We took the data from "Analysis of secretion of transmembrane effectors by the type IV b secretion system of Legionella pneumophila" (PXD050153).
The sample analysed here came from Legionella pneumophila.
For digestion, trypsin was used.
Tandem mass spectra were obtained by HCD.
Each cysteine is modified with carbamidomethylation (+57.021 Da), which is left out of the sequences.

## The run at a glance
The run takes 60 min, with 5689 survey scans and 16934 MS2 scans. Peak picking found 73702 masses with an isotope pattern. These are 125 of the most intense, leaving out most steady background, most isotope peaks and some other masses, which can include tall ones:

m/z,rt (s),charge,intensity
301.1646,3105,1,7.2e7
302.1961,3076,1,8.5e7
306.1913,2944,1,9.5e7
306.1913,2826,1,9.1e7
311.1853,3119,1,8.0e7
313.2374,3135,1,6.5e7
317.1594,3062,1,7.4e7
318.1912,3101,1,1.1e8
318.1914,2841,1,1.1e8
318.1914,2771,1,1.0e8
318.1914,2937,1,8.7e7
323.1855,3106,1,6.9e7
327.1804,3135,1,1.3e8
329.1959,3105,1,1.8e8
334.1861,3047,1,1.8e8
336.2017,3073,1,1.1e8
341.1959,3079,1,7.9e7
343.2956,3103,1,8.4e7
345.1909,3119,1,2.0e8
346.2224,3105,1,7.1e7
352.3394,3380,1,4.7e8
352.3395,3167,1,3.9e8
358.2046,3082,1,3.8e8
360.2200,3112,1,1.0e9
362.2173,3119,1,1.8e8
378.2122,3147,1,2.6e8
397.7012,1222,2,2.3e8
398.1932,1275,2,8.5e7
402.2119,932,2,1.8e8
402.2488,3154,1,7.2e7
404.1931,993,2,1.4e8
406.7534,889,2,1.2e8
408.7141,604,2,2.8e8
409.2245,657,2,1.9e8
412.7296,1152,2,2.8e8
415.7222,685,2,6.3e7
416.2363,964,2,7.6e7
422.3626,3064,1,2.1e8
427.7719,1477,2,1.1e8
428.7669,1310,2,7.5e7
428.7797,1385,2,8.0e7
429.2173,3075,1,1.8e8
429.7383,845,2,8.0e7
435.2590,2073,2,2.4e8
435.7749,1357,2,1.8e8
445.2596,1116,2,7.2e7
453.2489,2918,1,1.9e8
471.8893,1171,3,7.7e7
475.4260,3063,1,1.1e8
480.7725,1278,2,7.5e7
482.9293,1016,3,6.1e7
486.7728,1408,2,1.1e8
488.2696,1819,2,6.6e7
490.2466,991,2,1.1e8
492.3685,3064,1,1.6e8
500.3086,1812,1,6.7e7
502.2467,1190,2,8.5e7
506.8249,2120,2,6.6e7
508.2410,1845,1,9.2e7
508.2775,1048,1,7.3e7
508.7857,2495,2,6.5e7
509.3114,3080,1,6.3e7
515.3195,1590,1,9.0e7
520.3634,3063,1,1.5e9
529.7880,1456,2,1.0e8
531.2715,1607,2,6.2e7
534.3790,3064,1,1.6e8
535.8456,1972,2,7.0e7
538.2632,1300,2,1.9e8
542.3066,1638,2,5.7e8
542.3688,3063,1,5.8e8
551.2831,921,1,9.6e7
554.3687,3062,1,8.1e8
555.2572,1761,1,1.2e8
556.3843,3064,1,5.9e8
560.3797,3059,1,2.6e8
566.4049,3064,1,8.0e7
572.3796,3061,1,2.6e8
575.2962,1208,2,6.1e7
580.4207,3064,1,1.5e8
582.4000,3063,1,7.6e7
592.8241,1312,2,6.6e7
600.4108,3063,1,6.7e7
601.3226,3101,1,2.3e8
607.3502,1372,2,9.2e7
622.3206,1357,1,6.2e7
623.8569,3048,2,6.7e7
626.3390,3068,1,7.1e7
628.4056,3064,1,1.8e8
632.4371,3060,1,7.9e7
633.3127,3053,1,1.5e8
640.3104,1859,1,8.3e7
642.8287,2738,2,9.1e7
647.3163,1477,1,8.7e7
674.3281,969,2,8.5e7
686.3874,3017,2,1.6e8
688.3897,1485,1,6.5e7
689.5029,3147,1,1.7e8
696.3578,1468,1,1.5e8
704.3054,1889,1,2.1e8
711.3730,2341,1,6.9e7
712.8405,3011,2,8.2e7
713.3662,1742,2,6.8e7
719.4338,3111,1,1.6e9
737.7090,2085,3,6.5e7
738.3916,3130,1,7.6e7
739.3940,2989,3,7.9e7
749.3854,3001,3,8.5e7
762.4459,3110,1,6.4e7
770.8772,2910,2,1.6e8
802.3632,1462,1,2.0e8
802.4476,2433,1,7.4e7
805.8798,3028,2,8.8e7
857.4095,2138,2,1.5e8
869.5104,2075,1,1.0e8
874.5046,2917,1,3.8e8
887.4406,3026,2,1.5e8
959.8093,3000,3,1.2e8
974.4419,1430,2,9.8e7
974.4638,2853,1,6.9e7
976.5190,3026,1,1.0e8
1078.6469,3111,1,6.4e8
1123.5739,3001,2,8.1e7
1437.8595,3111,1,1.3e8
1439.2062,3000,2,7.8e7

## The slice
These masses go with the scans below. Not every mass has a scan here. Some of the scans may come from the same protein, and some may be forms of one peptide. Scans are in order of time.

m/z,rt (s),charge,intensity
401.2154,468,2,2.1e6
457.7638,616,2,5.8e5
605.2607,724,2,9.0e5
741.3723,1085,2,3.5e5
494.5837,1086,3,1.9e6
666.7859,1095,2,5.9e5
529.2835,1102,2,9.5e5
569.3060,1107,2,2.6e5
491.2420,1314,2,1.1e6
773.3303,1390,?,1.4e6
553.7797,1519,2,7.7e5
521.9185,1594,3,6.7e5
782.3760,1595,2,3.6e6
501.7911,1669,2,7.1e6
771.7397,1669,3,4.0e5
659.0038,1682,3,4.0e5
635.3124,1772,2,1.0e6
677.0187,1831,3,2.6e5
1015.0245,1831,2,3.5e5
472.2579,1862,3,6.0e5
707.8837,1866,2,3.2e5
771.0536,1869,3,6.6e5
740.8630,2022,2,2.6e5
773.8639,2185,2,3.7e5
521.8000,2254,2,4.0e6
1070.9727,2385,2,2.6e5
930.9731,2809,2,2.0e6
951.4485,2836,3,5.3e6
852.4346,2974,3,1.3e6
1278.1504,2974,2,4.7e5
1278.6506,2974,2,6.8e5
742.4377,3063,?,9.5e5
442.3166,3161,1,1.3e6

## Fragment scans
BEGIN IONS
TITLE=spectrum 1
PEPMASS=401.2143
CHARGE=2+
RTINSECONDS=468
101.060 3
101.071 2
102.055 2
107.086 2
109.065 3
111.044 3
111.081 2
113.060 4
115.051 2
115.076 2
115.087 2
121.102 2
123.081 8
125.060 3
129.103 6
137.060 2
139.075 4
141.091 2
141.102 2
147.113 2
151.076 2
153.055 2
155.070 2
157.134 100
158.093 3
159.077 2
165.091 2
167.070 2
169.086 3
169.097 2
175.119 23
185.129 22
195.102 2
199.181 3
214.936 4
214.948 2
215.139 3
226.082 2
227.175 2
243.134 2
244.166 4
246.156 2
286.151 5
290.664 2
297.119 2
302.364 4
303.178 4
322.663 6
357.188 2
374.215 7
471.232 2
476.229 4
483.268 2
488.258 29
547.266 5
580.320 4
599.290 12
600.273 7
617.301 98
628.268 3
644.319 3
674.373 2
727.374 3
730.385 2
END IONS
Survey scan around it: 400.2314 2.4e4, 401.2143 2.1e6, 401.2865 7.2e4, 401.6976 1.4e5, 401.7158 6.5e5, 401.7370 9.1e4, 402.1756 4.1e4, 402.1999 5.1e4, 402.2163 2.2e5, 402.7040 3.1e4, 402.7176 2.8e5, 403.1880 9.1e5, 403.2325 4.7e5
Peptide candidates:
1) AIENAQR [99%]
Source protein: Protein translocase subunit SecA (secA, Q5ZVH7)
Matched peaks: 101.07: imm. Q; 102.06: imm. E; 157.13: a2; 158.09: y1-NH3; 175.12: y1; 185.13: b2; 215.14: internal IE-CO; 243.13: internal IE; 286.15: y2-NH3; 303.18: y2; 357.19: y3-NH3; 374.22: y3; 471.23: y4-NH3; 488.26: y4; 599.29: y5-H2O; 600.27: y5-NH3; 617.30: y5; 730.39: y6

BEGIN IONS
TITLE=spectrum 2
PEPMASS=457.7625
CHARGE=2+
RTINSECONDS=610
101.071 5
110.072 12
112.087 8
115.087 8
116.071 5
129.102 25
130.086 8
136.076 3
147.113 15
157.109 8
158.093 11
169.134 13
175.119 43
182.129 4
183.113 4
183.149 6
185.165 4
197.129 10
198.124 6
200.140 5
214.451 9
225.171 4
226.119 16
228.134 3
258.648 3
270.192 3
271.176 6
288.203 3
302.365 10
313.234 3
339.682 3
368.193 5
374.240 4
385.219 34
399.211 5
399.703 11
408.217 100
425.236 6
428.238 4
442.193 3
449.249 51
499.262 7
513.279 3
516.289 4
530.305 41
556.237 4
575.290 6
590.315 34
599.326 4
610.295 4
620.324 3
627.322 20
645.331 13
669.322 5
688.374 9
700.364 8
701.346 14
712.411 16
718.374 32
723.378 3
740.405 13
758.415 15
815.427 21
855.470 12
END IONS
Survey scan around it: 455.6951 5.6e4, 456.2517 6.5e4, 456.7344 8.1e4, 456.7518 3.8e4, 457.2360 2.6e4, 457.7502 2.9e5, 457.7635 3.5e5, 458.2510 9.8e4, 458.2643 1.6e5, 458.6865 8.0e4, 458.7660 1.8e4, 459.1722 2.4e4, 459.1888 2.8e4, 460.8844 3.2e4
Peptide candidates:
1) RIDNQLR [99%]
Source protein: Protein translocase subunit SecA (secA, Q5ZVH7)
Matched peaks: 101.07: imm. Q; 112.09: imm. R-NH3; 157.11: y1-H2O; 158.09: y1-NH3; 175.12: y1; 270.19: b2; 271.18: y2-NH3; 288.20: y2; 368.19: b3-NH3; 385.22: b3; 449.25: prec-NH3^2; 499.26: b4; 513.28: y4-NH3; 530.31: y4; 599.33: a5; 610.30: b5-NH3; 627.32: b5; 645.33: y5; 712.41: a6; 723.38: b6-NH3; 740.41: b6; 758.42: y6

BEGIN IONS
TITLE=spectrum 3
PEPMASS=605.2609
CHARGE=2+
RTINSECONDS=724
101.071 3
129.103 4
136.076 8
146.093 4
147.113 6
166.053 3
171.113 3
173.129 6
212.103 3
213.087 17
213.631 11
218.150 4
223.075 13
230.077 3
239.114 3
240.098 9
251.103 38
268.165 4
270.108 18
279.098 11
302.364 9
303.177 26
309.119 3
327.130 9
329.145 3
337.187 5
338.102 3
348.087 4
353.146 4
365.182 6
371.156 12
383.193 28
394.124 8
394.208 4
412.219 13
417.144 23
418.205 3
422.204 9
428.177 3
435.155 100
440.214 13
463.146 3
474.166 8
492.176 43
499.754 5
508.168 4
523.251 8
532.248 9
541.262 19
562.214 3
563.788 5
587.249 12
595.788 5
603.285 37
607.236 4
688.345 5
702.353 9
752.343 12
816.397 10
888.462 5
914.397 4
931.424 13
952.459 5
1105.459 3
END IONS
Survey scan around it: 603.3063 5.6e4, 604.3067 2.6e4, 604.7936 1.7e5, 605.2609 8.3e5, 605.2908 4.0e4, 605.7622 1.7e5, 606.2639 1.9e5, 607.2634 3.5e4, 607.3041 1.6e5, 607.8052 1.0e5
Peptide candidates:
1) DYDNVANDQR [99%]
Source protein: Protein translocase subunit SecA (secA, Q5ZVH7)
Matched peaks: 101.07: imm. Q; 136.08: imm. Y; 251.10: a2; 279.10: b2; 303.18: y2; 329.15: internal DNV; 394.12: b3; 418.21: y3; 508.17: b4; 532.25: y4; 603.29: y5; 607.24: b5; 702.35: y6; 816.40: y7; 914.40: y8-NH3; 931.42: y8

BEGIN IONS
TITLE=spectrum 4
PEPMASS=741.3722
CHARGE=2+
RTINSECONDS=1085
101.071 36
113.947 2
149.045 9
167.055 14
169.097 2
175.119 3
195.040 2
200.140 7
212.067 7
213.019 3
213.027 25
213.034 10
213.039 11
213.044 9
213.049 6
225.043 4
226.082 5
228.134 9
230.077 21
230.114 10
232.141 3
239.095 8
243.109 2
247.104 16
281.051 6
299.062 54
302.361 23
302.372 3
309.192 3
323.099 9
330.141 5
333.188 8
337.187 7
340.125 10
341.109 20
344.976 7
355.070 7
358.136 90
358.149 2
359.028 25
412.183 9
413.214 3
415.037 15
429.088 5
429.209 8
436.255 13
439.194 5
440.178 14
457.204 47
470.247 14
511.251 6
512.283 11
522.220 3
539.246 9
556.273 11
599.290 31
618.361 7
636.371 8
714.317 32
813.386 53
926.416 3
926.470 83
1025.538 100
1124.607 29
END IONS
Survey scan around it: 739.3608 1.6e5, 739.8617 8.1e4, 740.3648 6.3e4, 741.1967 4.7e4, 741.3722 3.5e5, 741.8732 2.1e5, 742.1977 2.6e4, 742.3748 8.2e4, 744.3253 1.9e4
Peptide candidates:
1) DNQVVIVDEHTGR [99%]
Source protein: Protein translocase subunit SecA (secA, Q5ZVH7)
Matched peaks: 101.07: imm. Q; 175.12: y1; 200.14: internal QV-CO; 212.07: b2-H2O; 213.05: b2-NH3; 228.13: internal QV; 230.08: b2; 232.14: y2; 243.11: internal NQ; 330.14: a3; 333.19: y3; 340.13: b3-H2O; 341.11: b3-NH3; 358.14: b3; 429.21: a4; 439.19: b4-H2O; 440.18: b4-NH3; 457.20: b4; 470.25: y4; 539.25: b5-NH3; 556.27: b5; 599.29: y5; 714.32: y6; 813.39: y7; 926.47: y8; 1025.54: y9; 1124.61: y10

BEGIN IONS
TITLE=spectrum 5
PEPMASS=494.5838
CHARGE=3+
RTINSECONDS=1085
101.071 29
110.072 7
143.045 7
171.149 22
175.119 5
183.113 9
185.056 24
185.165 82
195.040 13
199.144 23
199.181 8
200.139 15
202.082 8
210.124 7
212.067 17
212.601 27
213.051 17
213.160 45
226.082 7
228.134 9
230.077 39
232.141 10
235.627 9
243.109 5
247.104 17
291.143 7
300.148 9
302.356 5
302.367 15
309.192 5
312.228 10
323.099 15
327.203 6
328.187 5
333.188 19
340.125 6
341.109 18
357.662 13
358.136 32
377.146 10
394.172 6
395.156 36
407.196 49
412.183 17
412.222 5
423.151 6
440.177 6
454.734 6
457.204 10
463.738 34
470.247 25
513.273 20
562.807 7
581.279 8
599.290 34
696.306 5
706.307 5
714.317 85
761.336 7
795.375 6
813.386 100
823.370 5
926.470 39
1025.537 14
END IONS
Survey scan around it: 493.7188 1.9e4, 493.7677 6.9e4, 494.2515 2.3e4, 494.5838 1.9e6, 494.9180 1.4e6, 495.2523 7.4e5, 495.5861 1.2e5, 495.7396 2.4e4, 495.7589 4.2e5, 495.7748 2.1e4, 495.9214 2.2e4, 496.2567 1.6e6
The same neutral mass as scan 4, at another charge and at about the same time. The peaks in common include scan 4's y2, y3, y4, y5, y6, y7, y8 and y9.
Peptide candidates:
1) DNQVVIVDEHTGR [99%]
Source protein: Protein translocase subunit SecA (secA, Q5ZVH7)
Matched peaks: 101.07: imm. Q; 110.07: imm. H; 171.15: internal VV-CO; 175.12: y1; 185.17: internal VI-CO; 199.14: internal VV; 200.14: internal QV-CO; 202.08: a2; 212.07: b2-H2O; 213.05: b2-NH3; 213.16: internal VI; 228.13: internal QV; 230.08: b2; 232.14: y2; 235.63: y4^2; 243.11: internal NQ; 291.14: y5-H2O^2; 300.15: y5^2; 312.23: internal VVI; 327.20: internal QVV; 328.19: internal IVD; 333.19: y3; 340.13: b3-H2O; 341.11: b3-NH3; 357.66: y6^2; 358.14: b3; 407.20: y7^2; 440.18: b4-NH3; 454.73: y8-H2O^2; 457.20: b4; 463.74: y8^2; 470.25: y4; 513.27: y9^2; 562.81: y10^2; 581.28: y5-H2O; 599.29: y5; 696.31: y6-H2O; 714.32: y6; 795.38: y7-H2O; 813.39: y7; 926.47: y8; 1025.54: y9

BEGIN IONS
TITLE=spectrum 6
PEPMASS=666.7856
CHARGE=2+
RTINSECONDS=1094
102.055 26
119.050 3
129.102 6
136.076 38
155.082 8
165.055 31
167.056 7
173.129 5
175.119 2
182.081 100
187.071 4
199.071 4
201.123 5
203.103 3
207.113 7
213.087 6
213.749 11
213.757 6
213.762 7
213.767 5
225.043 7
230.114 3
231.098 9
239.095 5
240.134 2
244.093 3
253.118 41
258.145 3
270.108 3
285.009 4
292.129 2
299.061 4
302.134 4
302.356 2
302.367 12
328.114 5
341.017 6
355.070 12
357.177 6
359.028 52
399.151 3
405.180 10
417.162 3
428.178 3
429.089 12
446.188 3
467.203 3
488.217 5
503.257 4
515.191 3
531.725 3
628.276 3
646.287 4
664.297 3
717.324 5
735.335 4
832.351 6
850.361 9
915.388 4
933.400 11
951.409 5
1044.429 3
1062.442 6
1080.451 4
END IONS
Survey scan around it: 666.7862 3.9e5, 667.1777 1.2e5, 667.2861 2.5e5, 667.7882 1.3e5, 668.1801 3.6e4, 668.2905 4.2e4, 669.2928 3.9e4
Peptide candidates:
1) LSGM[+15.9949]TGTADTEAY [99%]
Source protein: Protein translocase subunit SecA (secA, Q5ZVH7)
Matched peaks: 102.06: imm. E; 136.08: imm. Y; 173.13: a2; 182.08: y1; 187.07: internal AD; 201.12: b2; 203.10: internal TE-CO; 213.09: internal TE-H2O; 230.11: internal GTA; 231.10: internal TE; 240.13: b3-H2O; 253.12: y2; 258.15: b3; 302.13: internal TEA; 405.18: b4; 417.16: internal ADTE; 488.22: b5-H2O; 646.29: b7-H2O; 664.30: b7; 717.32: b8-H2O; 735.34: b8; 832.35: b9-H2O; 850.36: b9; 933.40: b10-H2O; 951.41: b10; 1062.44: b11-H2O; 1080.45: b11

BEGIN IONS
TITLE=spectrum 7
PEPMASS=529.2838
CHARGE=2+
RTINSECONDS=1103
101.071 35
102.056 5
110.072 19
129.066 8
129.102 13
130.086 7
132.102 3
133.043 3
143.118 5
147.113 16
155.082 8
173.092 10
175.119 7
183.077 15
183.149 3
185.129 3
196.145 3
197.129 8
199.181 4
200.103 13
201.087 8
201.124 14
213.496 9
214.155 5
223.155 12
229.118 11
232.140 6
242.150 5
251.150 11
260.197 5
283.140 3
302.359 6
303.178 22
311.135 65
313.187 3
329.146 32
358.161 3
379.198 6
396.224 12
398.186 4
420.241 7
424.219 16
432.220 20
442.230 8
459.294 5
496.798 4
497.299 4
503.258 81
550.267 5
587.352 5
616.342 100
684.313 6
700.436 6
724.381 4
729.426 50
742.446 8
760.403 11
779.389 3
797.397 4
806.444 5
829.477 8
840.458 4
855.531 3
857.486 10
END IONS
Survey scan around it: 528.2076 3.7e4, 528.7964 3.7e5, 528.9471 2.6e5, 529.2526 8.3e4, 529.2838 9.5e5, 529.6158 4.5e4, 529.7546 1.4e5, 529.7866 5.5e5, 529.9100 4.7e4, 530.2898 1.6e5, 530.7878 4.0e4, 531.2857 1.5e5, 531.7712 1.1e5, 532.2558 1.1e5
Peptide candidates:
1) EAQIIAEAGR [99%]
Source protein: Protein translocase subunit SecA (secA, Q5ZVH7)
Matched peaks: 101.07: imm. Q; 102.06: a1; 129.07: internal AG; 173.09: a2; 175.12: y1; 183.08: b2-H2O; 185.13: internal IA; 200.10: internal AQ; 201.09: b2; 214.16: internal QI-CO; 232.14: y2; 242.15: internal QI; 303.18: y3; 311.14: b3-H2O; 313.19: internal AQI; 329.15: b3; 420.24: y8-H2O^2; 424.22: b4-H2O; 432.22: y4; 442.23: b4; 503.26: y5; 616.34: y6; 729.43: y7; 840.46: y8-NH3; 857.49: y8

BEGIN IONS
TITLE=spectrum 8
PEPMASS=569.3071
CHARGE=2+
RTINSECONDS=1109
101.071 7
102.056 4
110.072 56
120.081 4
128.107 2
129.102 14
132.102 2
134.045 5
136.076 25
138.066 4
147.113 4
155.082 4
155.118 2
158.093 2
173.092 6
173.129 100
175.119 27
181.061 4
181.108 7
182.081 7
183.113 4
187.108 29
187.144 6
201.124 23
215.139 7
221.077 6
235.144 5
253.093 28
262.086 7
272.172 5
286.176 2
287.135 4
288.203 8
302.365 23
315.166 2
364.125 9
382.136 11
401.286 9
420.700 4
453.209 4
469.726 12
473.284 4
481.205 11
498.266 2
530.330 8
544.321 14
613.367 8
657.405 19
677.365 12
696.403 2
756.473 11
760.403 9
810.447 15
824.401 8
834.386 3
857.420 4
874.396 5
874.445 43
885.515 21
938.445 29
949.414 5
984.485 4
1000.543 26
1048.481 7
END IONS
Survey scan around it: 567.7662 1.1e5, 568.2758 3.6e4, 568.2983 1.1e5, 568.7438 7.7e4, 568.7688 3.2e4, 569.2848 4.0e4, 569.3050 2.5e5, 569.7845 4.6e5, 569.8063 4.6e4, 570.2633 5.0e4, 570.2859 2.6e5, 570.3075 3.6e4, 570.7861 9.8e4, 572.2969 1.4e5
Peptide candidates:
1) HDEVIAAGGLR [99%]
Source protein: Protein translocase subunit SecA (secA, Q5ZVH7)
Matched peaks: 102.06: imm. E; 110.07: imm. H; 158.09: y1-NH3; 175.12: y1; 253.09: b2; 288.20: y2; 364.13: b3-H2O; 382.14: b3; 453.21: a4; 473.28: y5; 481.21: b4; 544.32: y6; 657.41: y7; 756.47: y8; 885.52: y9; 1000.54: y10
Another precursor seems to contribute: TVNM[+15.9949]M[+15.9949]ELIR (2+), giving 201.12: b2; 315.17: b3; 401.29: y3; 530.33: y4; 677.37: y5; 824.40: y6; 938.45: y7

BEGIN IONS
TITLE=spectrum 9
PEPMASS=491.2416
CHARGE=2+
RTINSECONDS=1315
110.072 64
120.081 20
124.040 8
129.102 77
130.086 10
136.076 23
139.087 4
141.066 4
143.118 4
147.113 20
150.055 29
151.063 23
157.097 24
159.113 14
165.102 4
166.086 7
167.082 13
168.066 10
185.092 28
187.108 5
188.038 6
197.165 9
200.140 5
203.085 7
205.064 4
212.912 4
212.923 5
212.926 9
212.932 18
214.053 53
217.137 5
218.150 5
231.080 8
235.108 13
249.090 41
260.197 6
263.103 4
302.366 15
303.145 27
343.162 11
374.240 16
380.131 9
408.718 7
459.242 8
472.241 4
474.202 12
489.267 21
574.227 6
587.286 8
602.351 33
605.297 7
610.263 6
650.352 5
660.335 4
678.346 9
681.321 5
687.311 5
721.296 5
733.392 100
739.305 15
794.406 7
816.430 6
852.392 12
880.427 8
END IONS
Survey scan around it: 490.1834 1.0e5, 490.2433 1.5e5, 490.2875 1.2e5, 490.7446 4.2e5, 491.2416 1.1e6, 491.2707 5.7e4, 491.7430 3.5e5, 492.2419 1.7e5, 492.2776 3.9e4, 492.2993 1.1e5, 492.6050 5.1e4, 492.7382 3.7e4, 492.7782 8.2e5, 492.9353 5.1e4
Peptide candidates:
1) TM[+15.9949]MLDNLK [99%]
Source protein: Protein translocase subunit SecA (secA, Q5ZVH7)
Matched peaks: 129.10: y1-H2O; 130.09: y1-NH3; 147.11: y1; 185.09: b2-CH4SO; 231.08: b2-H2O; 249.09: b2; 260.20: y2; 343.16: internal LDN; 374.24: y3; 380.13: b3; 459.24: prec-CH4SO^2; 472.24: y4-NH3; 474.20: internal MLDN; 489.27: y4; 602.35: y5; 733.39: y6; 816.43: y7-CH4SO; 880.43: y7

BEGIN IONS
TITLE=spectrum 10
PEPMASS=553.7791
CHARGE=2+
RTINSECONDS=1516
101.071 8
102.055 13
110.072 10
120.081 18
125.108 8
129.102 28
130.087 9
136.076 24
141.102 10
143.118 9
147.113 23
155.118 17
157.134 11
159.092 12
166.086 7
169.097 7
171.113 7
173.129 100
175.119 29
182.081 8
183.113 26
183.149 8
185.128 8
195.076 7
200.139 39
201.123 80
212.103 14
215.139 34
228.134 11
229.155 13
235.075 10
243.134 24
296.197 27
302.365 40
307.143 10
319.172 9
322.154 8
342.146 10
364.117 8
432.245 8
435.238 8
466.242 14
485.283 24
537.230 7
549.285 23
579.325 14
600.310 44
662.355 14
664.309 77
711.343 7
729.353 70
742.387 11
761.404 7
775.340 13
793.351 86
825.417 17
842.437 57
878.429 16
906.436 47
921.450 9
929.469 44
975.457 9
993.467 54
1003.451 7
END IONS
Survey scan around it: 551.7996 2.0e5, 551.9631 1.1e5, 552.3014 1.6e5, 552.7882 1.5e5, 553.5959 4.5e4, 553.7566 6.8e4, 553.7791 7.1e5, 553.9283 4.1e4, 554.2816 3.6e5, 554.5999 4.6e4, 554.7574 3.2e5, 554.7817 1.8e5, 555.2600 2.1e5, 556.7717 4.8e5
Peptide candidates:
1) LSLEDNLM[+15.9949]R [99%]
Source protein: Protein translocase subunit SecA (secA, Q5ZVH7)
Matched peaks: 102.06: imm. E; 173.13: a2; 175.12: y1; 183.11: b2-H2O; 200.14: internal NL-CO; 201.12: b2; 215.14: internal LE-CO; 228.13: internal NL; 243.13: internal LE; 296.20: b3-H2O; 322.15: y2; 435.24: y3; 485.28: y4-CH4SO; 549.29: y4; 600.31: y5-CH4SO; 664.31: y5; 729.35: y6-CH4SO; 775.34: y6-H2O; 793.35: y6; 842.44: y7-CH4SO; 906.44: y7; 929.47: y8-CH4SO; 975.46: y8-H2O; 993.47: y8

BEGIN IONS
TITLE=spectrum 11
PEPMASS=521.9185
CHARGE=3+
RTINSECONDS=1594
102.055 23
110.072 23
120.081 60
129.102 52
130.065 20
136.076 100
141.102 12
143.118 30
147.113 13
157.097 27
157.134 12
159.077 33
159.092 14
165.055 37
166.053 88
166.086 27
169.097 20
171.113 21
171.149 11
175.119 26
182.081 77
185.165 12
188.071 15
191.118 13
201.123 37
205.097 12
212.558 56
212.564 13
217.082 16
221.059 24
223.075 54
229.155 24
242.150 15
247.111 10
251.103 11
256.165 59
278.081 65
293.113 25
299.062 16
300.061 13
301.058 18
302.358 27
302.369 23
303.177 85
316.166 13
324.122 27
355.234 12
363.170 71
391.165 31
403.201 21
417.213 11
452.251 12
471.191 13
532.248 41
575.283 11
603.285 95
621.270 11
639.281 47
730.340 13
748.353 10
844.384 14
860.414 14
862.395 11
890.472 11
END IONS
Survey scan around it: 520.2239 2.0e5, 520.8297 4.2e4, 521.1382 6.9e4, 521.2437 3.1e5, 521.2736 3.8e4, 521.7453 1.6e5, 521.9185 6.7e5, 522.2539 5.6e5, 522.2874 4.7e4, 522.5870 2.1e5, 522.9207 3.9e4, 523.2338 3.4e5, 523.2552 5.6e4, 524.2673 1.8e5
Compared with scan 3, the neutral mass is about 354.23 Da heavier. Recurring here: scan 3's y2, y4 and y5. Shifted by that mass: scan 3's b3 to 748.35 (b6 here), b4 to 862.40 (b7 here).
Peptide candidates:
1) QLLDYDNVANDQR [99%]
Source protein: Protein translocase subunit SecA (secA, Q5ZVH7)
Matched peaks: 136.08: imm. Y; 175.12: y1; 242.15: b2; 303.18: y2; 355.23: b3; 452.25: b4-H2O; 532.25: y4; 603.29: y5; 730.34: b6-H2O; 748.35: b6; 844.38: b7-H2O; 862.40: b7

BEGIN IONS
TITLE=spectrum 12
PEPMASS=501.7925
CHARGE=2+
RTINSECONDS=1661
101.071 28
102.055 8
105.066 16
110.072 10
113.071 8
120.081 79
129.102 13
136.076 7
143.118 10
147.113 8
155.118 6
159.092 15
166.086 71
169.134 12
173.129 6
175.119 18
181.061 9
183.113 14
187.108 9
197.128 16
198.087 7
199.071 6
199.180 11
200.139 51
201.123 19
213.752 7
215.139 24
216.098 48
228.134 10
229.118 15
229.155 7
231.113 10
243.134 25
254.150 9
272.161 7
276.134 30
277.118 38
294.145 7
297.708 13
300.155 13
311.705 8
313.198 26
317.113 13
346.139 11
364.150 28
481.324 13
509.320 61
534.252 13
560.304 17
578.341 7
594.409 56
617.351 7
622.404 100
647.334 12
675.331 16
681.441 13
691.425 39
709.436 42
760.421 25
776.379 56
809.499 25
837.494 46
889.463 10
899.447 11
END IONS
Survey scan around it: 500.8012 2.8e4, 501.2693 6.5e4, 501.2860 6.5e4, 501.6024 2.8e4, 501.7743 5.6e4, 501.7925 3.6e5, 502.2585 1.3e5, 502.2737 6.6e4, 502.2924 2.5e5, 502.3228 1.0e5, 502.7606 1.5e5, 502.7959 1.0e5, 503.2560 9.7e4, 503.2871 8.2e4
Peptide candidates:
1) VGRPVISQF [99%]
Source protein: Protein translocase subunit SecA (secA, Q5ZVH7)
Matched peaks: 101.07: imm. Q; 120.08: imm. F; 129.10: a2; 166.09: y1; 169.13: internal PV-CO; 173.13: internal IS-CO; 183.11: internal IS-H2O; 197.13: internal PV; 198.09: internal SQ-H2O; 201.12: internal IS; 216.10: internal SQ; 276.13: y2-H2O; 277.12: y2-NH3; 294.15: y2; 311.71: b6^2; 313.20: b3; 364.15: y3-NH3; 481.32: a5; 509.32: b5; 594.41: a6; 622.40: b6; 681.44: a7; 691.43: b7-H2O; 709.44: b7; 809.50: a8; 837.49: b8

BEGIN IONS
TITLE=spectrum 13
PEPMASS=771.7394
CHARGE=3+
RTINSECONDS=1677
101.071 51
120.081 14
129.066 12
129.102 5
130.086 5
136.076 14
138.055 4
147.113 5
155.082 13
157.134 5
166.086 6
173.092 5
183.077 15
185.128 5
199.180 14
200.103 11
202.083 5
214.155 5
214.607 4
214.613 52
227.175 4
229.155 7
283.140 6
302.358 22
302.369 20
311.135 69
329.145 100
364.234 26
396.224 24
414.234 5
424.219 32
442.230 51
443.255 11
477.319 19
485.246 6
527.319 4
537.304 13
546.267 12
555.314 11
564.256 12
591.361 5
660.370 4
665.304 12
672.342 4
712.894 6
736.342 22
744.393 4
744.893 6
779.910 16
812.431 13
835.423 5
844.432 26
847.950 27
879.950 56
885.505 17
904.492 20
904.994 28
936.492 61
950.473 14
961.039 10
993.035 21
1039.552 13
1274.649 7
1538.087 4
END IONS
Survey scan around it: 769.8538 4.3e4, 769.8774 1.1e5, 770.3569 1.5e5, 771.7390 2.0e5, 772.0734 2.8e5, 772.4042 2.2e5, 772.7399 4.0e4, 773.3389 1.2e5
Peptide candidates:
1) EAQIIAEAGRPGAVTIATNM[+15.9949]AGR [99%]
Source protein: Protein translocase subunit SecA (secA, Q5ZVH7)
Matched peaks: 101.07: imm. Q; 129.07: internal AG; 155.08: internal PG; 157.13: internal IA-CO; 173.09: a2; 183.08: b2-H2O; 185.13: internal IA; 199.18: internal II-CO; 200.10: internal AQ; 227.18: internal II; 311.14: b3-H2O; 329.15: b3; 414.23: a4; 424.22: b4-H2O; 442.23: b4; 527.32: a5; 537.30: b5-H2O; 555.31: b5; 564.26: y5; 665.30: y6; 672.34: y7-CH4SO; 736.34: y7; 744.39: y15^2; 744.89: y15^2+i; 779.91: y16^2; 812.43: y17-CH4SO^2; 835.42: y17-H2O^2; 844.43: y17^2; 847.95: y18-CH4SO^2; 879.95: y18^2; 904.49: y19-CH4SO^2; 904.99: y19-CH4SO^2+i; 936.49: y19^2; 950.47: y9; 961.04: y20-CH4SO^2; 993.04: y20^2; 1039.55: b10; 1274.65: y13

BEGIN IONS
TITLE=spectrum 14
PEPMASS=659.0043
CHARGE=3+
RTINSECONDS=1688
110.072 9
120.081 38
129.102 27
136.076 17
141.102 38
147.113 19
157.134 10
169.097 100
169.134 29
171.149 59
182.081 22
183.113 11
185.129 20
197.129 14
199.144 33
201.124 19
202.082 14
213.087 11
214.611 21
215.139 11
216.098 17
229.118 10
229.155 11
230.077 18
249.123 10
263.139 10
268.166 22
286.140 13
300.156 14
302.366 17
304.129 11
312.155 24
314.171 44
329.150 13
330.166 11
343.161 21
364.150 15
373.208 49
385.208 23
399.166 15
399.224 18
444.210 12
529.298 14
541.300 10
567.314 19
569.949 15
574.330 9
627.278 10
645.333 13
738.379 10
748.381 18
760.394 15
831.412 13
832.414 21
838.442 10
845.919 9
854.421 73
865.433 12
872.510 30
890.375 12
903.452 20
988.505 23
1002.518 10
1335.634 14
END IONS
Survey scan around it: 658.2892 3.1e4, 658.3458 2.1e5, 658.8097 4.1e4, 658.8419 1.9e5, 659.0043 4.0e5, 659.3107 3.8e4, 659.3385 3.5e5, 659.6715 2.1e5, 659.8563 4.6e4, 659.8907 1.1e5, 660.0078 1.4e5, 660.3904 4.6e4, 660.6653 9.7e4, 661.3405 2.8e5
Peptide candidates:
1) APVPDWIDKDHSIQPEK [90%]
Source protein: Protein translocase subunit SecA (secA, Q5ZVH7)
Matched peaks: 110.07: imm. H; 129.10: y1-H2O; 141.10: a2; 147.11: y1; 169.10: b2; 268.17: b3; 312.16: internal VPD; 373.21: y3; 399.17: internal PDW; 569.95: y14^3; 627.28: internal PDWID; 748.38: y12^2; 838.44: y7; 854.42: y14^2

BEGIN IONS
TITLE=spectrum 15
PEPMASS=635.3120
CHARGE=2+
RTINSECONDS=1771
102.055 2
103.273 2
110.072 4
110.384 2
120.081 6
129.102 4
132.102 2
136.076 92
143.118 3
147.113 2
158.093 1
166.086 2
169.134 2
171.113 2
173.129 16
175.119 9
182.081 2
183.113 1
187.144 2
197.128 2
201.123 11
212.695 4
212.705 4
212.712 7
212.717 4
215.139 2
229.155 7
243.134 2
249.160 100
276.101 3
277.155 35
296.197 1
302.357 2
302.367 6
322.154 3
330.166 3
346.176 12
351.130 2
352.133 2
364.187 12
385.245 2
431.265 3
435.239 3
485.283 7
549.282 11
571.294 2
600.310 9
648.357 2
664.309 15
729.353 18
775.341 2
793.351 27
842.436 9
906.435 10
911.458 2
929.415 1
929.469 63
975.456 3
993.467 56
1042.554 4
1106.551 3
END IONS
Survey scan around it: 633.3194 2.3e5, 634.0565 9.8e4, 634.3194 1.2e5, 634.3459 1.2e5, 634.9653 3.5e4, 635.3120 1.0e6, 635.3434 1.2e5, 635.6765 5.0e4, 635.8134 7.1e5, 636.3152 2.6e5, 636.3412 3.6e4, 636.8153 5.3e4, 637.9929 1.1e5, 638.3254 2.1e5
Relative to scan 10, this peptide measures about 163.07 Da heavier. Shared peaks include scan 10's y1, y2, y3, y4, y5, y6, y7 and y8. Shifted by that mass: scan 10's b2 to 364.19 (b3 here).
Peptide candidates:
1) YLSLEDNLM[+15.9949]R [99%]
Source protein: Protein translocase subunit SecA (secA, Q5ZVH7)
Matched peaks: 102.06: imm. E; 136.08: imm. Y; 158.09: y1-NH3; 173.13: internal LS-CO; 175.12: y1; 183.11: internal LS-H2O; 201.12: internal LS; 215.14: internal LE-CO; 243.13: internal LE; 249.16: a2; 277.16: b2; 322.15: y2; 330.17: internal SLE; 346.18: b3-H2O; 364.19: b3; 435.24: y3; 485.28: y4-CH4SO; 549.28: y4; 600.31: y5-CH4SO; 664.31: y5; 729.35: y6-CH4SO; 775.34: y6-H2O; 793.35: y6; 842.44: y7-CH4SO; 906.44: y7; 929.47: y8-CH4SO; 975.46: y8-H2O; 993.47: y8; 1042.55: y9-CH4SO; 1106.55: y9

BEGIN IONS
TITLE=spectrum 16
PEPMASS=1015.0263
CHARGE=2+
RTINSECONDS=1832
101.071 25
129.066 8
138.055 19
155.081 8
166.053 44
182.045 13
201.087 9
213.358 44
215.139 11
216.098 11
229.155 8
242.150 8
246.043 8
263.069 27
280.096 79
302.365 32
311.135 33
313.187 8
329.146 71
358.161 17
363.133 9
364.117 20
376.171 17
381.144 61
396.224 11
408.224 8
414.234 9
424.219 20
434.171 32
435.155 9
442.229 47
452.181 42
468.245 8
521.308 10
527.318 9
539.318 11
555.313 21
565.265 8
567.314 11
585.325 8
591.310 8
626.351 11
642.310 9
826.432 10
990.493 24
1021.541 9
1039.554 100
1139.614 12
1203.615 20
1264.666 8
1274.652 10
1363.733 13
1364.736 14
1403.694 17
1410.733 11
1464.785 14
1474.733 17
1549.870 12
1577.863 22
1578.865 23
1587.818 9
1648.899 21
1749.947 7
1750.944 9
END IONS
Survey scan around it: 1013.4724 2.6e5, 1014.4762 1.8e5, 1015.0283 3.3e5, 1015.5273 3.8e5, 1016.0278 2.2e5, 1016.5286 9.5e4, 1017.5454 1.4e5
Against scan 13, this peptide measures about 284.16 Da lighter. Shared peaks include scan 13's b3, b4, b5 and b10. Shifted by that mass: scan 13's y5 to 280.10 (y2 here), y6 to 381.14 (y3 here), y7 to 452.18 (y4 here), y13 to 990.49 (y10 here).
Peptide candidates:
1) EAQIIAEAGRPGAVTIATNM[+15.9949] [99%]
Source protein: Protein translocase subunit SecA (secA, Q5ZVH7)
Matched peaks: 101.07: imm. Q; 129.07: internal AG; 155.08: internal PG; 166.05: y1; 201.09: b2; 215.14: internal TI; 216.10: y2-CH4SO; 242.15: internal QI; 263.07: y2-NH3; 280.10: y2; 311.14: b3-H2O; 313.19: internal AQI; 329.15: b3; 363.13: y3-H2O; 364.12: y3-NH3; 381.14: y3; 414.23: a4; 424.22: b4-H2O; 434.17: y4-H2O; 435.16: y4-NH3; 442.23: b4; 452.18: y4; 527.32: a5; 539.32: internal PGAVTI; 555.31: b5; 565.27: y5; 626.35: b6; 826.43: b8; 990.49: y10; 1021.54: b10-H2O; 1039.55: b10; 1139.61: y12-CH4SO; 1203.62: y12; 1264.67: b13; 1274.65: y13; 1363.73: b14; 1364.74: b14+i; 1403.69: y14; 1410.73: y15-CH4SO; 1464.79: b15; 1474.73: y15; 1549.87: a16; 1577.86: b16; 1578.87: b16+i; 1587.82: y16; 1648.90: b17; 1749.95: b18; 1750.94: b18+i

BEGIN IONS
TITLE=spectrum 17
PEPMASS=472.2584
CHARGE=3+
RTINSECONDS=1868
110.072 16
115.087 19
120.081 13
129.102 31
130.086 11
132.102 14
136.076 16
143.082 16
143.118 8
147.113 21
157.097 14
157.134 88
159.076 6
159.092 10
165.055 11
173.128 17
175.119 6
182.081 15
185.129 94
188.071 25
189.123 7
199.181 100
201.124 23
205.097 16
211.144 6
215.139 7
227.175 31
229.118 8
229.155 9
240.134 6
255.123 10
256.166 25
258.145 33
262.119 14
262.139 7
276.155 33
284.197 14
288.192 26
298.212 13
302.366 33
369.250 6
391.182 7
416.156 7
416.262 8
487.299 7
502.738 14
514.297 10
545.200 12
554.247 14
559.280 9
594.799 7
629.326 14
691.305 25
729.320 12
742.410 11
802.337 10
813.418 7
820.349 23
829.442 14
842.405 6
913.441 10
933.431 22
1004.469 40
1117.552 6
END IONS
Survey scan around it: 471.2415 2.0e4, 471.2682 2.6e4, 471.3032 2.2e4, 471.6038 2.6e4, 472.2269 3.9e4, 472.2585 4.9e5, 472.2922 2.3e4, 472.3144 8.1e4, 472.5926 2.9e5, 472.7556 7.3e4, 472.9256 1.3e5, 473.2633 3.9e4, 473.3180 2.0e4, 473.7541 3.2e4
Peptide candidates:
1) ILALAIEHYDEK [99%]
Source protein: Protein translocase subunit SecA (secA, Q5ZVH7)
Matched peaks: 110.07: imm. H; 129.10: y1-H2O; 130.09: y1-NH3; 136.08: imm. Y; 147.11: y1; 199.18: a2; 227.18: b2; 256.17: internal ALA; 258.15: y2-H2O; 276.16: y2; 298.21: b3; 369.25: internal LALA; 391.18: y3; 416.16: internal HYD; 502.74: y8^2; 545.20: internal EHYD; 554.25: y4; 559.28: y9^2; 594.80: y10^2; 691.31: y5; 802.34: y6-H2O; 820.35: y6; 933.43: y7; 1004.47: y8; 1117.55: y9

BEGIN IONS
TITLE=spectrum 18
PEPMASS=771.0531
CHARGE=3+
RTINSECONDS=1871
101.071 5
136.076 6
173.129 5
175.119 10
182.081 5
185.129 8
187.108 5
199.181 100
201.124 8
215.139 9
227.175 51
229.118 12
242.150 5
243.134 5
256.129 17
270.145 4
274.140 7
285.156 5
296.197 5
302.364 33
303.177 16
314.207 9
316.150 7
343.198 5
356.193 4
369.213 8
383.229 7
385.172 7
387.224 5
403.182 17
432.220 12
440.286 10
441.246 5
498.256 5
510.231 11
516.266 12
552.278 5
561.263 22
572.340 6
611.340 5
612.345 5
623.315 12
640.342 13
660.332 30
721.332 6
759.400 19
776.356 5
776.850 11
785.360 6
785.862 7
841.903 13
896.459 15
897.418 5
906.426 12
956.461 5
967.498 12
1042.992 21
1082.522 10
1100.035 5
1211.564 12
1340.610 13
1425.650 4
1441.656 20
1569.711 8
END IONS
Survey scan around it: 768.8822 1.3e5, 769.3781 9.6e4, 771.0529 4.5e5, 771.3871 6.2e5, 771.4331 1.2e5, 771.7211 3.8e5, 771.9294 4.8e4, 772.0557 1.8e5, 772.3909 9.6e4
Peptide candidates:
1) ILSSVEIQTEEDAHVVEEQR [99%]
Source protein: Protein translocase subunit SecA (secA, Q5ZVH7)
Matched peaks: 101.07: imm. Q; 173.13: internal LS-CO; 175.12: y1; 187.11: internal SV; 199.18: a2; 201.12: internal LS; 215.14: internal EI-CO; 227.18: b2; 229.12: internal VE; 242.15: internal IQ; 243.13: internal EI; 256.13: internal SSV-H2O; 274.14: internal SSV; 296.20: b3-H2O; 303.18: y2; 314.21: b3; 316.15: internal SVE; 343.20: internal IQT; 383.23: b4-H2O; 387.22: internal LSSV; 403.18: internal SSVE; 432.22: y3; 561.26: y4; 611.34: b6-H2O; 660.33: y5; 721.33: y12^2; 759.40: y6; 776.36: y13-H2O^2; 776.85: y13-NH3^2; 785.36: y13^2; 785.86: y13^2+i; 841.90: y14^2; 896.46: y7; 897.42: y15-H2O^2; 906.43: y15^2; 967.50: y8; 1042.99: y18^2; 1082.52: y9; 1211.56: y10; 1340.61: y11; 1441.66: y12; 1569.71: y13

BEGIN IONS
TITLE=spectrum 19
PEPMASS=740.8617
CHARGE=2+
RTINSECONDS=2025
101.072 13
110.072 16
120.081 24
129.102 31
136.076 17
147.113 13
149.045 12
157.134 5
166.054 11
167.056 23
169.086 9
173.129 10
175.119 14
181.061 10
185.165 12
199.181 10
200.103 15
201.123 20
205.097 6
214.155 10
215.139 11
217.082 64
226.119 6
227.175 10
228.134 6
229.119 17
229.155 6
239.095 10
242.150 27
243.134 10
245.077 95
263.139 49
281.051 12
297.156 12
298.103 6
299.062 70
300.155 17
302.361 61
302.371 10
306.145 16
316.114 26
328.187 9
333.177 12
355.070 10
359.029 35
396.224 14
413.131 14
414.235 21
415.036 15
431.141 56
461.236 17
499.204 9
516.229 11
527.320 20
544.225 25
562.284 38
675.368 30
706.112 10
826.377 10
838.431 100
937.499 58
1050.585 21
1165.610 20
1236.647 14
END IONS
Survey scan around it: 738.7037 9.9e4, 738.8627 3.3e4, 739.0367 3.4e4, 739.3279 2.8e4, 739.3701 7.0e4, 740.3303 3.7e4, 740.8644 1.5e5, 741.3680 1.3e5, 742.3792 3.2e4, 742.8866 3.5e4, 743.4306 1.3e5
Peptide candidates:
1) DEADLVYLTQADK [99%]
Source protein: Protein translocase subunit SecA (secA, Q5ZVH7)
Matched peaks: 101.07: imm. Q; 129.10: y1-H2O; 136.08: imm. Y; 147.11: y1; 200.10: internal QA; 201.12: internal DL-CO; 215.14: internal LT; 217.08: a2; 229.12: internal DL; 245.08: b2; 263.14: internal VY; 298.10: b3-H2O; 300.16: internal ADL; 316.11: b3; 328.19: internal DLV; 333.18: y3; 413.13: b4-H2O; 414.24: internal LTQA; 431.14: b4; 461.24: y4; 516.23: a5; 544.23: b5; 562.28: y5; 675.37: y6; 838.43: y7; 937.50: y8; 1050.59: y9; 1165.61: y10; 1236.65: y11

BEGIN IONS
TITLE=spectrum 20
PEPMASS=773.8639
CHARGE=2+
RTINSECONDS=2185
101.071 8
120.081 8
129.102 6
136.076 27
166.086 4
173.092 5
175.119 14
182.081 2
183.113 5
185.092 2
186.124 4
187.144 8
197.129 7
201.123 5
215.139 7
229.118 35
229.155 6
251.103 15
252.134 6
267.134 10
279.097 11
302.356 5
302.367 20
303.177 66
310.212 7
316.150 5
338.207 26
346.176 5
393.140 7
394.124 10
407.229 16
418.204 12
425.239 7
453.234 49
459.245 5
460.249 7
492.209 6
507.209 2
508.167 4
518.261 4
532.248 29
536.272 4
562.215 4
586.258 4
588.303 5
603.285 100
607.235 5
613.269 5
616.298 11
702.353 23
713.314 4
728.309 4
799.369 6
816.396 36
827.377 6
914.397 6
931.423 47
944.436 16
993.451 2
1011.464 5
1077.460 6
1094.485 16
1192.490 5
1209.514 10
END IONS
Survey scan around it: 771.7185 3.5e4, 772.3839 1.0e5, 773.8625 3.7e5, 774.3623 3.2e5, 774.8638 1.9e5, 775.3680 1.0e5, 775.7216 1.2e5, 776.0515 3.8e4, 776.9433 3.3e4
Against scan 11, the neutral mass is about 17.02 Da lighter. Shared peaks include scan 11's y1, y2, y4 and y5. Shifted by that mass: scan 11's b3 to 338.21.
Peptide candidates:
1) [-17.0265]-QLLDYDNVANDQR [99%]
Source protein: Protein translocase subunit SecA (secA, Q5ZVH7)
Matched peaks: 101.07: imm. Q; 136.08: imm. Y; 175.12: y1; 197.13: a2; 201.12: internal LD-CO; 229.12: internal LD; 251.10: internal DY-CO; 279.10: internal DY; 303.18: y2; 310.21: a3; 338.21: b3; 393.14: internal YDN; 394.12: internal DYD; 418.20: y3; 425.24: a4; 453.23: b4; 492.21: internal YDNV; 507.21: internal LDYD; 508.17: internal DYDN; 532.25: y4; 586.26: y5-NH3; 588.30: a5; 603.29: y5; 616.30: b5; 702.35: y6; 713.31: b6-H2O; 799.37: y7-NH3; 816.40: y7; 914.40: y8-NH3; 931.42: y8; 944.44: b8; 1077.46: y9-NH3; 1094.49: y9; 1192.49: y10-NH3; 1209.51: y10

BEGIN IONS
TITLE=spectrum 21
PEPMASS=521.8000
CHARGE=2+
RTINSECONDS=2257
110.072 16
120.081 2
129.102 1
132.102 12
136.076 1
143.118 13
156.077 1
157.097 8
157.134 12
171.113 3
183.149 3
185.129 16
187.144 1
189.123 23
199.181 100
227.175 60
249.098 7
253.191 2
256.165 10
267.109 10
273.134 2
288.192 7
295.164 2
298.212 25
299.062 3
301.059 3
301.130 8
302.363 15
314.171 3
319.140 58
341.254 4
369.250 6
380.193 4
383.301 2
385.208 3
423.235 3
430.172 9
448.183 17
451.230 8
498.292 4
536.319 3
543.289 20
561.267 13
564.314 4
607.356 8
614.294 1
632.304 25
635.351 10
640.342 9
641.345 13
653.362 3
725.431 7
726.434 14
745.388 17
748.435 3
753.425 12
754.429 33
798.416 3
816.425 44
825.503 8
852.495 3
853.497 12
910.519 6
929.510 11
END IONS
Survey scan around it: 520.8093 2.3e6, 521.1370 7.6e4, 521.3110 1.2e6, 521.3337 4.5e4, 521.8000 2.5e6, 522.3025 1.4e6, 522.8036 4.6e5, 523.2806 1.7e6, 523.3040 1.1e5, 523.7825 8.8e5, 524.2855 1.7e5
Compared with scan 17, the neutral mass is about 372.17 Da lighter. Recurring here: scan 17's b2 and b3. Shifted by that mass: that scan's y5 to 319.14 (y2 here), y6 to 448.18 (y3 here), y7 to 561.27 (y4 here), y8 to 632.30 (y5 here), y9 to 745.39 (y6 here).
Peptide candidates:
1) ILALAIEHY [99%]
Source protein: Protein translocase subunit SecA (secA, Q5ZVH7)
Matched peaks: 110.07: imm. H; 136.08: imm. Y; 157.13: internal LA-CO; 185.13: internal LA; 199.18: a2; 227.18: b2; 249.10: internal EH-H2O; 256.17: internal ALA; 267.11: internal EH; 298.21: b3; 301.13: y2-H2O; 314.17: internal AIE; 319.14: y2; 369.25: internal LALA; 380.19: internal IEH; 430.17: y3-H2O; 448.18: y3; 451.23: internal AIEH; 561.27: y4; 614.29: y5-H2O; 632.30: y5; 745.39: y6; 798.42: y7-H2O; 816.43: y7; 929.51: y8

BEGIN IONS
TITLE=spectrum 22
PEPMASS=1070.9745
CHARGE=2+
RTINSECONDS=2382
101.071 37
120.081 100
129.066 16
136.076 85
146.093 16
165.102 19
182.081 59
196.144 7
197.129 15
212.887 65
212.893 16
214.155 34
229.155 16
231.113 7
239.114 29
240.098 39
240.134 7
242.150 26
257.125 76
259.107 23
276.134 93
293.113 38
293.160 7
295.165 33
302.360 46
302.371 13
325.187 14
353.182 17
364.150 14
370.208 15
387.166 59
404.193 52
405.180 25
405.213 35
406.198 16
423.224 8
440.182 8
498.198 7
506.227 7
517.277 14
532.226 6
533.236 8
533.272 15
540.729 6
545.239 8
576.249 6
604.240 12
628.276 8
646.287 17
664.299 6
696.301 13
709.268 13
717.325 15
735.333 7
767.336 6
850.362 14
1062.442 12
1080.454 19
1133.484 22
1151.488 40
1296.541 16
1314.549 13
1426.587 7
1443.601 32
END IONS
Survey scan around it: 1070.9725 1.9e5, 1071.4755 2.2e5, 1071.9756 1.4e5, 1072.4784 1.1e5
Against scan 6, this peptide measures about 808.38 Da heavier. Recurring here: scan 6's b4, b7, b8, b9, b11 and y1.
Peptide candidates:
1) LSGM[+15.9949]TGTADTEAYEFQQIY [99%]
Source protein: Protein translocase subunit SecA (secA, Q5ZVH7)
Matched peaks: 101.07: imm. Q; 120.08: imm. F; 136.08: imm. Y; 182.08: y1; 214.16: internal QI-CO; 240.13: b3-H2O; 242.15: internal QI; 257.13: internal QQ; 276.13: internal FQ; 293.11: internal YE; 295.17: y2; 364.15: internal EAY; 370.21: internal QQI; 387.17: b4-H2O; 404.19: internal FQQ; 405.18: b4; 405.21: y3-H2O; 406.20: y3-NH3; 423.22: y3; 440.18: internal YEF; 506.23: b5; 517.28: internal FQQI; 533.24: internal EFQQ; 533.27: y4-H2O; 545.24: b6-H2O; 646.29: b7-H2O; 664.30: b7; 717.33: b8-H2O; 735.33: b8; 850.36: b9; 1080.45: b11; 1133.48: b12-H2O; 1151.49: b12; 1296.54: b13-H2O; 1314.55: b13; 1443.60: b14

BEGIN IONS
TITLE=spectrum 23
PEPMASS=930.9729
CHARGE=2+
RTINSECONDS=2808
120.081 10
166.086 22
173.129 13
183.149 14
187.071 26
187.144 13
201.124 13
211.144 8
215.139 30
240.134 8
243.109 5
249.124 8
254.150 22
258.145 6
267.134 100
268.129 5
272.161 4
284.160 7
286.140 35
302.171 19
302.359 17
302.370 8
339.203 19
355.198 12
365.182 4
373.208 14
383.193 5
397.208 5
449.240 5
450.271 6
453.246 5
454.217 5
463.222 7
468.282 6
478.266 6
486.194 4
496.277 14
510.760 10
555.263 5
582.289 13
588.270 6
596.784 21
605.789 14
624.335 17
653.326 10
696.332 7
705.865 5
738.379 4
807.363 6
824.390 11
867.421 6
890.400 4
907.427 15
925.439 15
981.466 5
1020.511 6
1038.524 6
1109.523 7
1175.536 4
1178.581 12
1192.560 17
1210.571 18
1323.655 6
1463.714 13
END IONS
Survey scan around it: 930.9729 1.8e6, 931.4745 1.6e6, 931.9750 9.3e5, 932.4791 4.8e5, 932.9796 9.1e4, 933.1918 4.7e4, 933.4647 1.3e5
Peptide candidates:
1) EGVPIQNENQTLASITF [99%]
Source protein: Protein translocase subunit SecA (secA, Q5ZVH7)
Matched peaks: 120.08: imm. F; 166.09: y1; 173.13: internal SI-CO; 183.15: internal PI-CO; 187.07: b2; 187.14: internal TL-CO; 201.12: internal SI; 211.14: internal PI; 215.14: internal TL; 243.11: internal QN; 249.12: y2-H2O; 254.15: internal GVP; 258.15: a3; 267.13: y2; 268.13: b3-H2O; 272.16: internal LAS; 284.16: internal SIT-H2O; 286.14: b3; 302.17: internal SIT; 339.20: internal PIQ; 355.20: a4; 365.18: b4-H2O; 373.21: internal TLAS; 383.19: b4; 449.24: y4-H2O; 453.25: internal PIQN; 468.28: a5; 478.27: b5-H2O; 486.19: internal QNEN; 496.28: b5; 582.29: internal PIQNE; 624.34: b6; 696.33: internal PIQNEN; 738.38: b7; 867.42: b8; 981.47: b9; 1109.52: b10; 1192.56: b11-H2O; 1210.57: b11; 1323.66: b12; 1463.71: b14-H2O

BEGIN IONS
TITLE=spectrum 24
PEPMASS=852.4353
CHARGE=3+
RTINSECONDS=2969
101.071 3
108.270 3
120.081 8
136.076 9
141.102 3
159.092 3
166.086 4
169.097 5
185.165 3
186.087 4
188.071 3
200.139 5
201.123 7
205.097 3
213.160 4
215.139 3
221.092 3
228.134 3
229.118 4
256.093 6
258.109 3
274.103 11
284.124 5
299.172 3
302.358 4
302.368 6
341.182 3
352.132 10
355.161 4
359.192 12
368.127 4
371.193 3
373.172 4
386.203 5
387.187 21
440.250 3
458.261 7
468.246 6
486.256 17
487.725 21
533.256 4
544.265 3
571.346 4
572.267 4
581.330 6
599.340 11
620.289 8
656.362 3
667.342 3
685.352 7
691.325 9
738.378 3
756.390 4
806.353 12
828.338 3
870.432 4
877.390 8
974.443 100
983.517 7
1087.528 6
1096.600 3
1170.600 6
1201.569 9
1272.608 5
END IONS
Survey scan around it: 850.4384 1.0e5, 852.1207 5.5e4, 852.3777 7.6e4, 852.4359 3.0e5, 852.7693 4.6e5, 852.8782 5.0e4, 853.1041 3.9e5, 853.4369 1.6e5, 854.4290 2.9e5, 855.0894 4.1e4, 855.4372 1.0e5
Peptide candidates:
1) GTDIVLGGSLAADLANLPADASEQEK [99%]
Source protein: Protein translocase subunit SecA (secA, Q5ZVH7)
Matched peaks: 101.07: imm. Q; 141.10: internal PA-CO; 169.10: internal PA; 185.17: internal IV-CO; 186.09: internal AN; 200.14: internal NL-CO; 201.12: internal SL; 213.16: internal IV; 228.13: internal NL; 229.12: internal DI; 256.09: b3-H2O; 258.11: internal EQ; 274.10: b3; 284.12: internal PAD; 299.17: internal LAN; 355.16: internal PADA; 359.19: a4; 371.19: internal LAAD; 386.20: y3-H2O; 387.19: b4; 458.26: a5; 468.25: b5-H2O; 486.26: b5; 487.73: y9^2; 533.26: y4; 544.27: y10^2; 571.35: a6; 581.33: b6-H2O; 599.34: b6; 620.29: y5; 656.36: b7; 691.33: y6; 806.35: y7; 877.39: y8; 974.44: y9; 1087.53: y10; 1170.60: b13; 1201.57: y11; 1272.61: y12

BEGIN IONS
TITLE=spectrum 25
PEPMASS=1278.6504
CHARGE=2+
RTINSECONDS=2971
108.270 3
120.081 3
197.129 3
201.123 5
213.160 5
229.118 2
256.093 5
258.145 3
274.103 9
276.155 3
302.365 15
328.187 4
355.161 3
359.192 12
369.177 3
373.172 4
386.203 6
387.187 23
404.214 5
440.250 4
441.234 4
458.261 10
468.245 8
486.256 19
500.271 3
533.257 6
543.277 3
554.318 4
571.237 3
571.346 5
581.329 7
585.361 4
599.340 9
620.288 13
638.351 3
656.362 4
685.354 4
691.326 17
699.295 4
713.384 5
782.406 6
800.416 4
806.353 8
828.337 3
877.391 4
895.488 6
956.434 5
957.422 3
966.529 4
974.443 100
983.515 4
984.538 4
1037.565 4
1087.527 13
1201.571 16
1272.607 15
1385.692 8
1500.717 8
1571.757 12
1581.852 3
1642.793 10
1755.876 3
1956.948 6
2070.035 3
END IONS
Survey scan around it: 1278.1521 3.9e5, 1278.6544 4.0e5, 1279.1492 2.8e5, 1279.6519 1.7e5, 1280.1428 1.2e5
Peptide candidates:
1) GTDIVLGGSLAADLANLPADASEQEK with an M+1 precursor [99%]
Source protein: Protein translocase subunit SecA (secA, Q5ZVH7)
Matched peaks: 201.12: internal SL; 213.16: internal IV; 229.12: internal DI; 256.09: b3-H2O; 258.15: y2-H2O; 274.10: b3; 276.16: y2; 328.19: internal DIV; 355.16: internal PADA; 359.19: a4; 369.18: b4-H2O; 386.20: y3-H2O; 387.19: b4; 404.21: y3; 458.26: a5; 468.25: b5-H2O; 486.26: b5; 533.26: y4; 571.24: internal PADASE; 571.35: a6; 581.33: b6-H2O; 599.34: b6; 620.29: y5; 638.35: b7-H2O; 656.36: b7; 691.33: y6; 713.38: b8; 782.41: b9-H2O; 800.42: b9; 806.35: y7; 877.39: y8; 895.49: b10-H2O; 956.43: y9-H2O; 957.42: y9-NH3; 966.53: b11-H2O; 974.44: y9; 984.54: b11; 1037.57: b12-H2O; 1087.53: y10; 1201.57: y11; 1272.61: y12; 1385.69: y13; 1500.72: y14; 1571.76: y15; 1581.85: b17; 1642.79: y16; 1755.88: y17; 1956.95: y20; 2070.04: y21

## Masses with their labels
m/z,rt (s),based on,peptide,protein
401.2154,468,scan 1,AIENAQR,secA
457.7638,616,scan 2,RIDNQLR,secA
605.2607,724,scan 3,DYDNVANDQR,secA
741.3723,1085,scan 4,DNQVVIVDEHTGR,secA
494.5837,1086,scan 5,DNQVVIVDEHTGR,secA
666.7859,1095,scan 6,LSGM[+15.9949]TGTADTEAY,secA
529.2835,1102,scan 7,EAQIIAEAGR,secA
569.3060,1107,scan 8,HDEVIAAGGLR,secA
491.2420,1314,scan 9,TM[+15.9949]MLDNLK,secA
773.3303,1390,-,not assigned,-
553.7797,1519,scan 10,LSLEDNLM[+15.9949]R,secA
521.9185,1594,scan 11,QLLDYDNVANDQR,secA
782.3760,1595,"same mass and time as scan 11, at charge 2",QLLDYDNVANDQR,secA
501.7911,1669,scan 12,VGRPVISQF,secA
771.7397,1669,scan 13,EAQIIAEAGRPGAVTIATNM[+15.9949]AGR,secA
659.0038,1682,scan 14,APVPDWIDKDHSIQPEK,secA
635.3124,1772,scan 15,YLSLEDNLM[+15.9949]R,secA
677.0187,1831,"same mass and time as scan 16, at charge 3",EAQIIAEAGRPGAVTIATNM[+15.9949],secA
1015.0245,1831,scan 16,EAQIIAEAGRPGAVTIATNM[+15.9949],secA
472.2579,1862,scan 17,ILALAIEHYDEK,secA
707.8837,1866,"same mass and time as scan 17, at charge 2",ILALAIEHYDEK,secA
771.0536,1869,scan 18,ILSSVEIQTEEDAHVVEEQR,secA
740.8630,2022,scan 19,DEADLVYLTQADK,secA
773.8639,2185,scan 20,[-17.0265]-QLLDYDNVANDQR,secA
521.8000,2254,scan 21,ILALAIEHY,secA
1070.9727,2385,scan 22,LSGM[+15.9949]TGTADTEAYEFQQIY,secA
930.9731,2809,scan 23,EGVPIQNENQTLASITF,secA
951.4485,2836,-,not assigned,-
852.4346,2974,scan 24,GTDIVLGGSLAADLANLPADASEQEK,secA
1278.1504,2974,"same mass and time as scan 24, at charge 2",GTDIVLGGSLAADLANLPADASEQEK,secA
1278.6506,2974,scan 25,GTDIVLGGSLAADLANLPADASEQEK with an M+1 precursor,secA
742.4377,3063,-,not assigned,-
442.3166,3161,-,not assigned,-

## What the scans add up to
- Scans 1, 2, 3, 4, 5, 6, 7, 8, 9, 10, 11, 12, 13, 14, 15, 16, 17, 18, 19, 20, 21, 22, 23, 24 and 25: 22 peptides of Protein translocase subunit SecA (secA, Q5ZVH7). These scans cover residues 325-337, 356-372, 382-400, 417-429, 482-530, 541-551, 562-568, 583-592, 622-628, 640-652, 714-730, 735-746, 750-758, 808-815 and 821-840 of its 896 residues.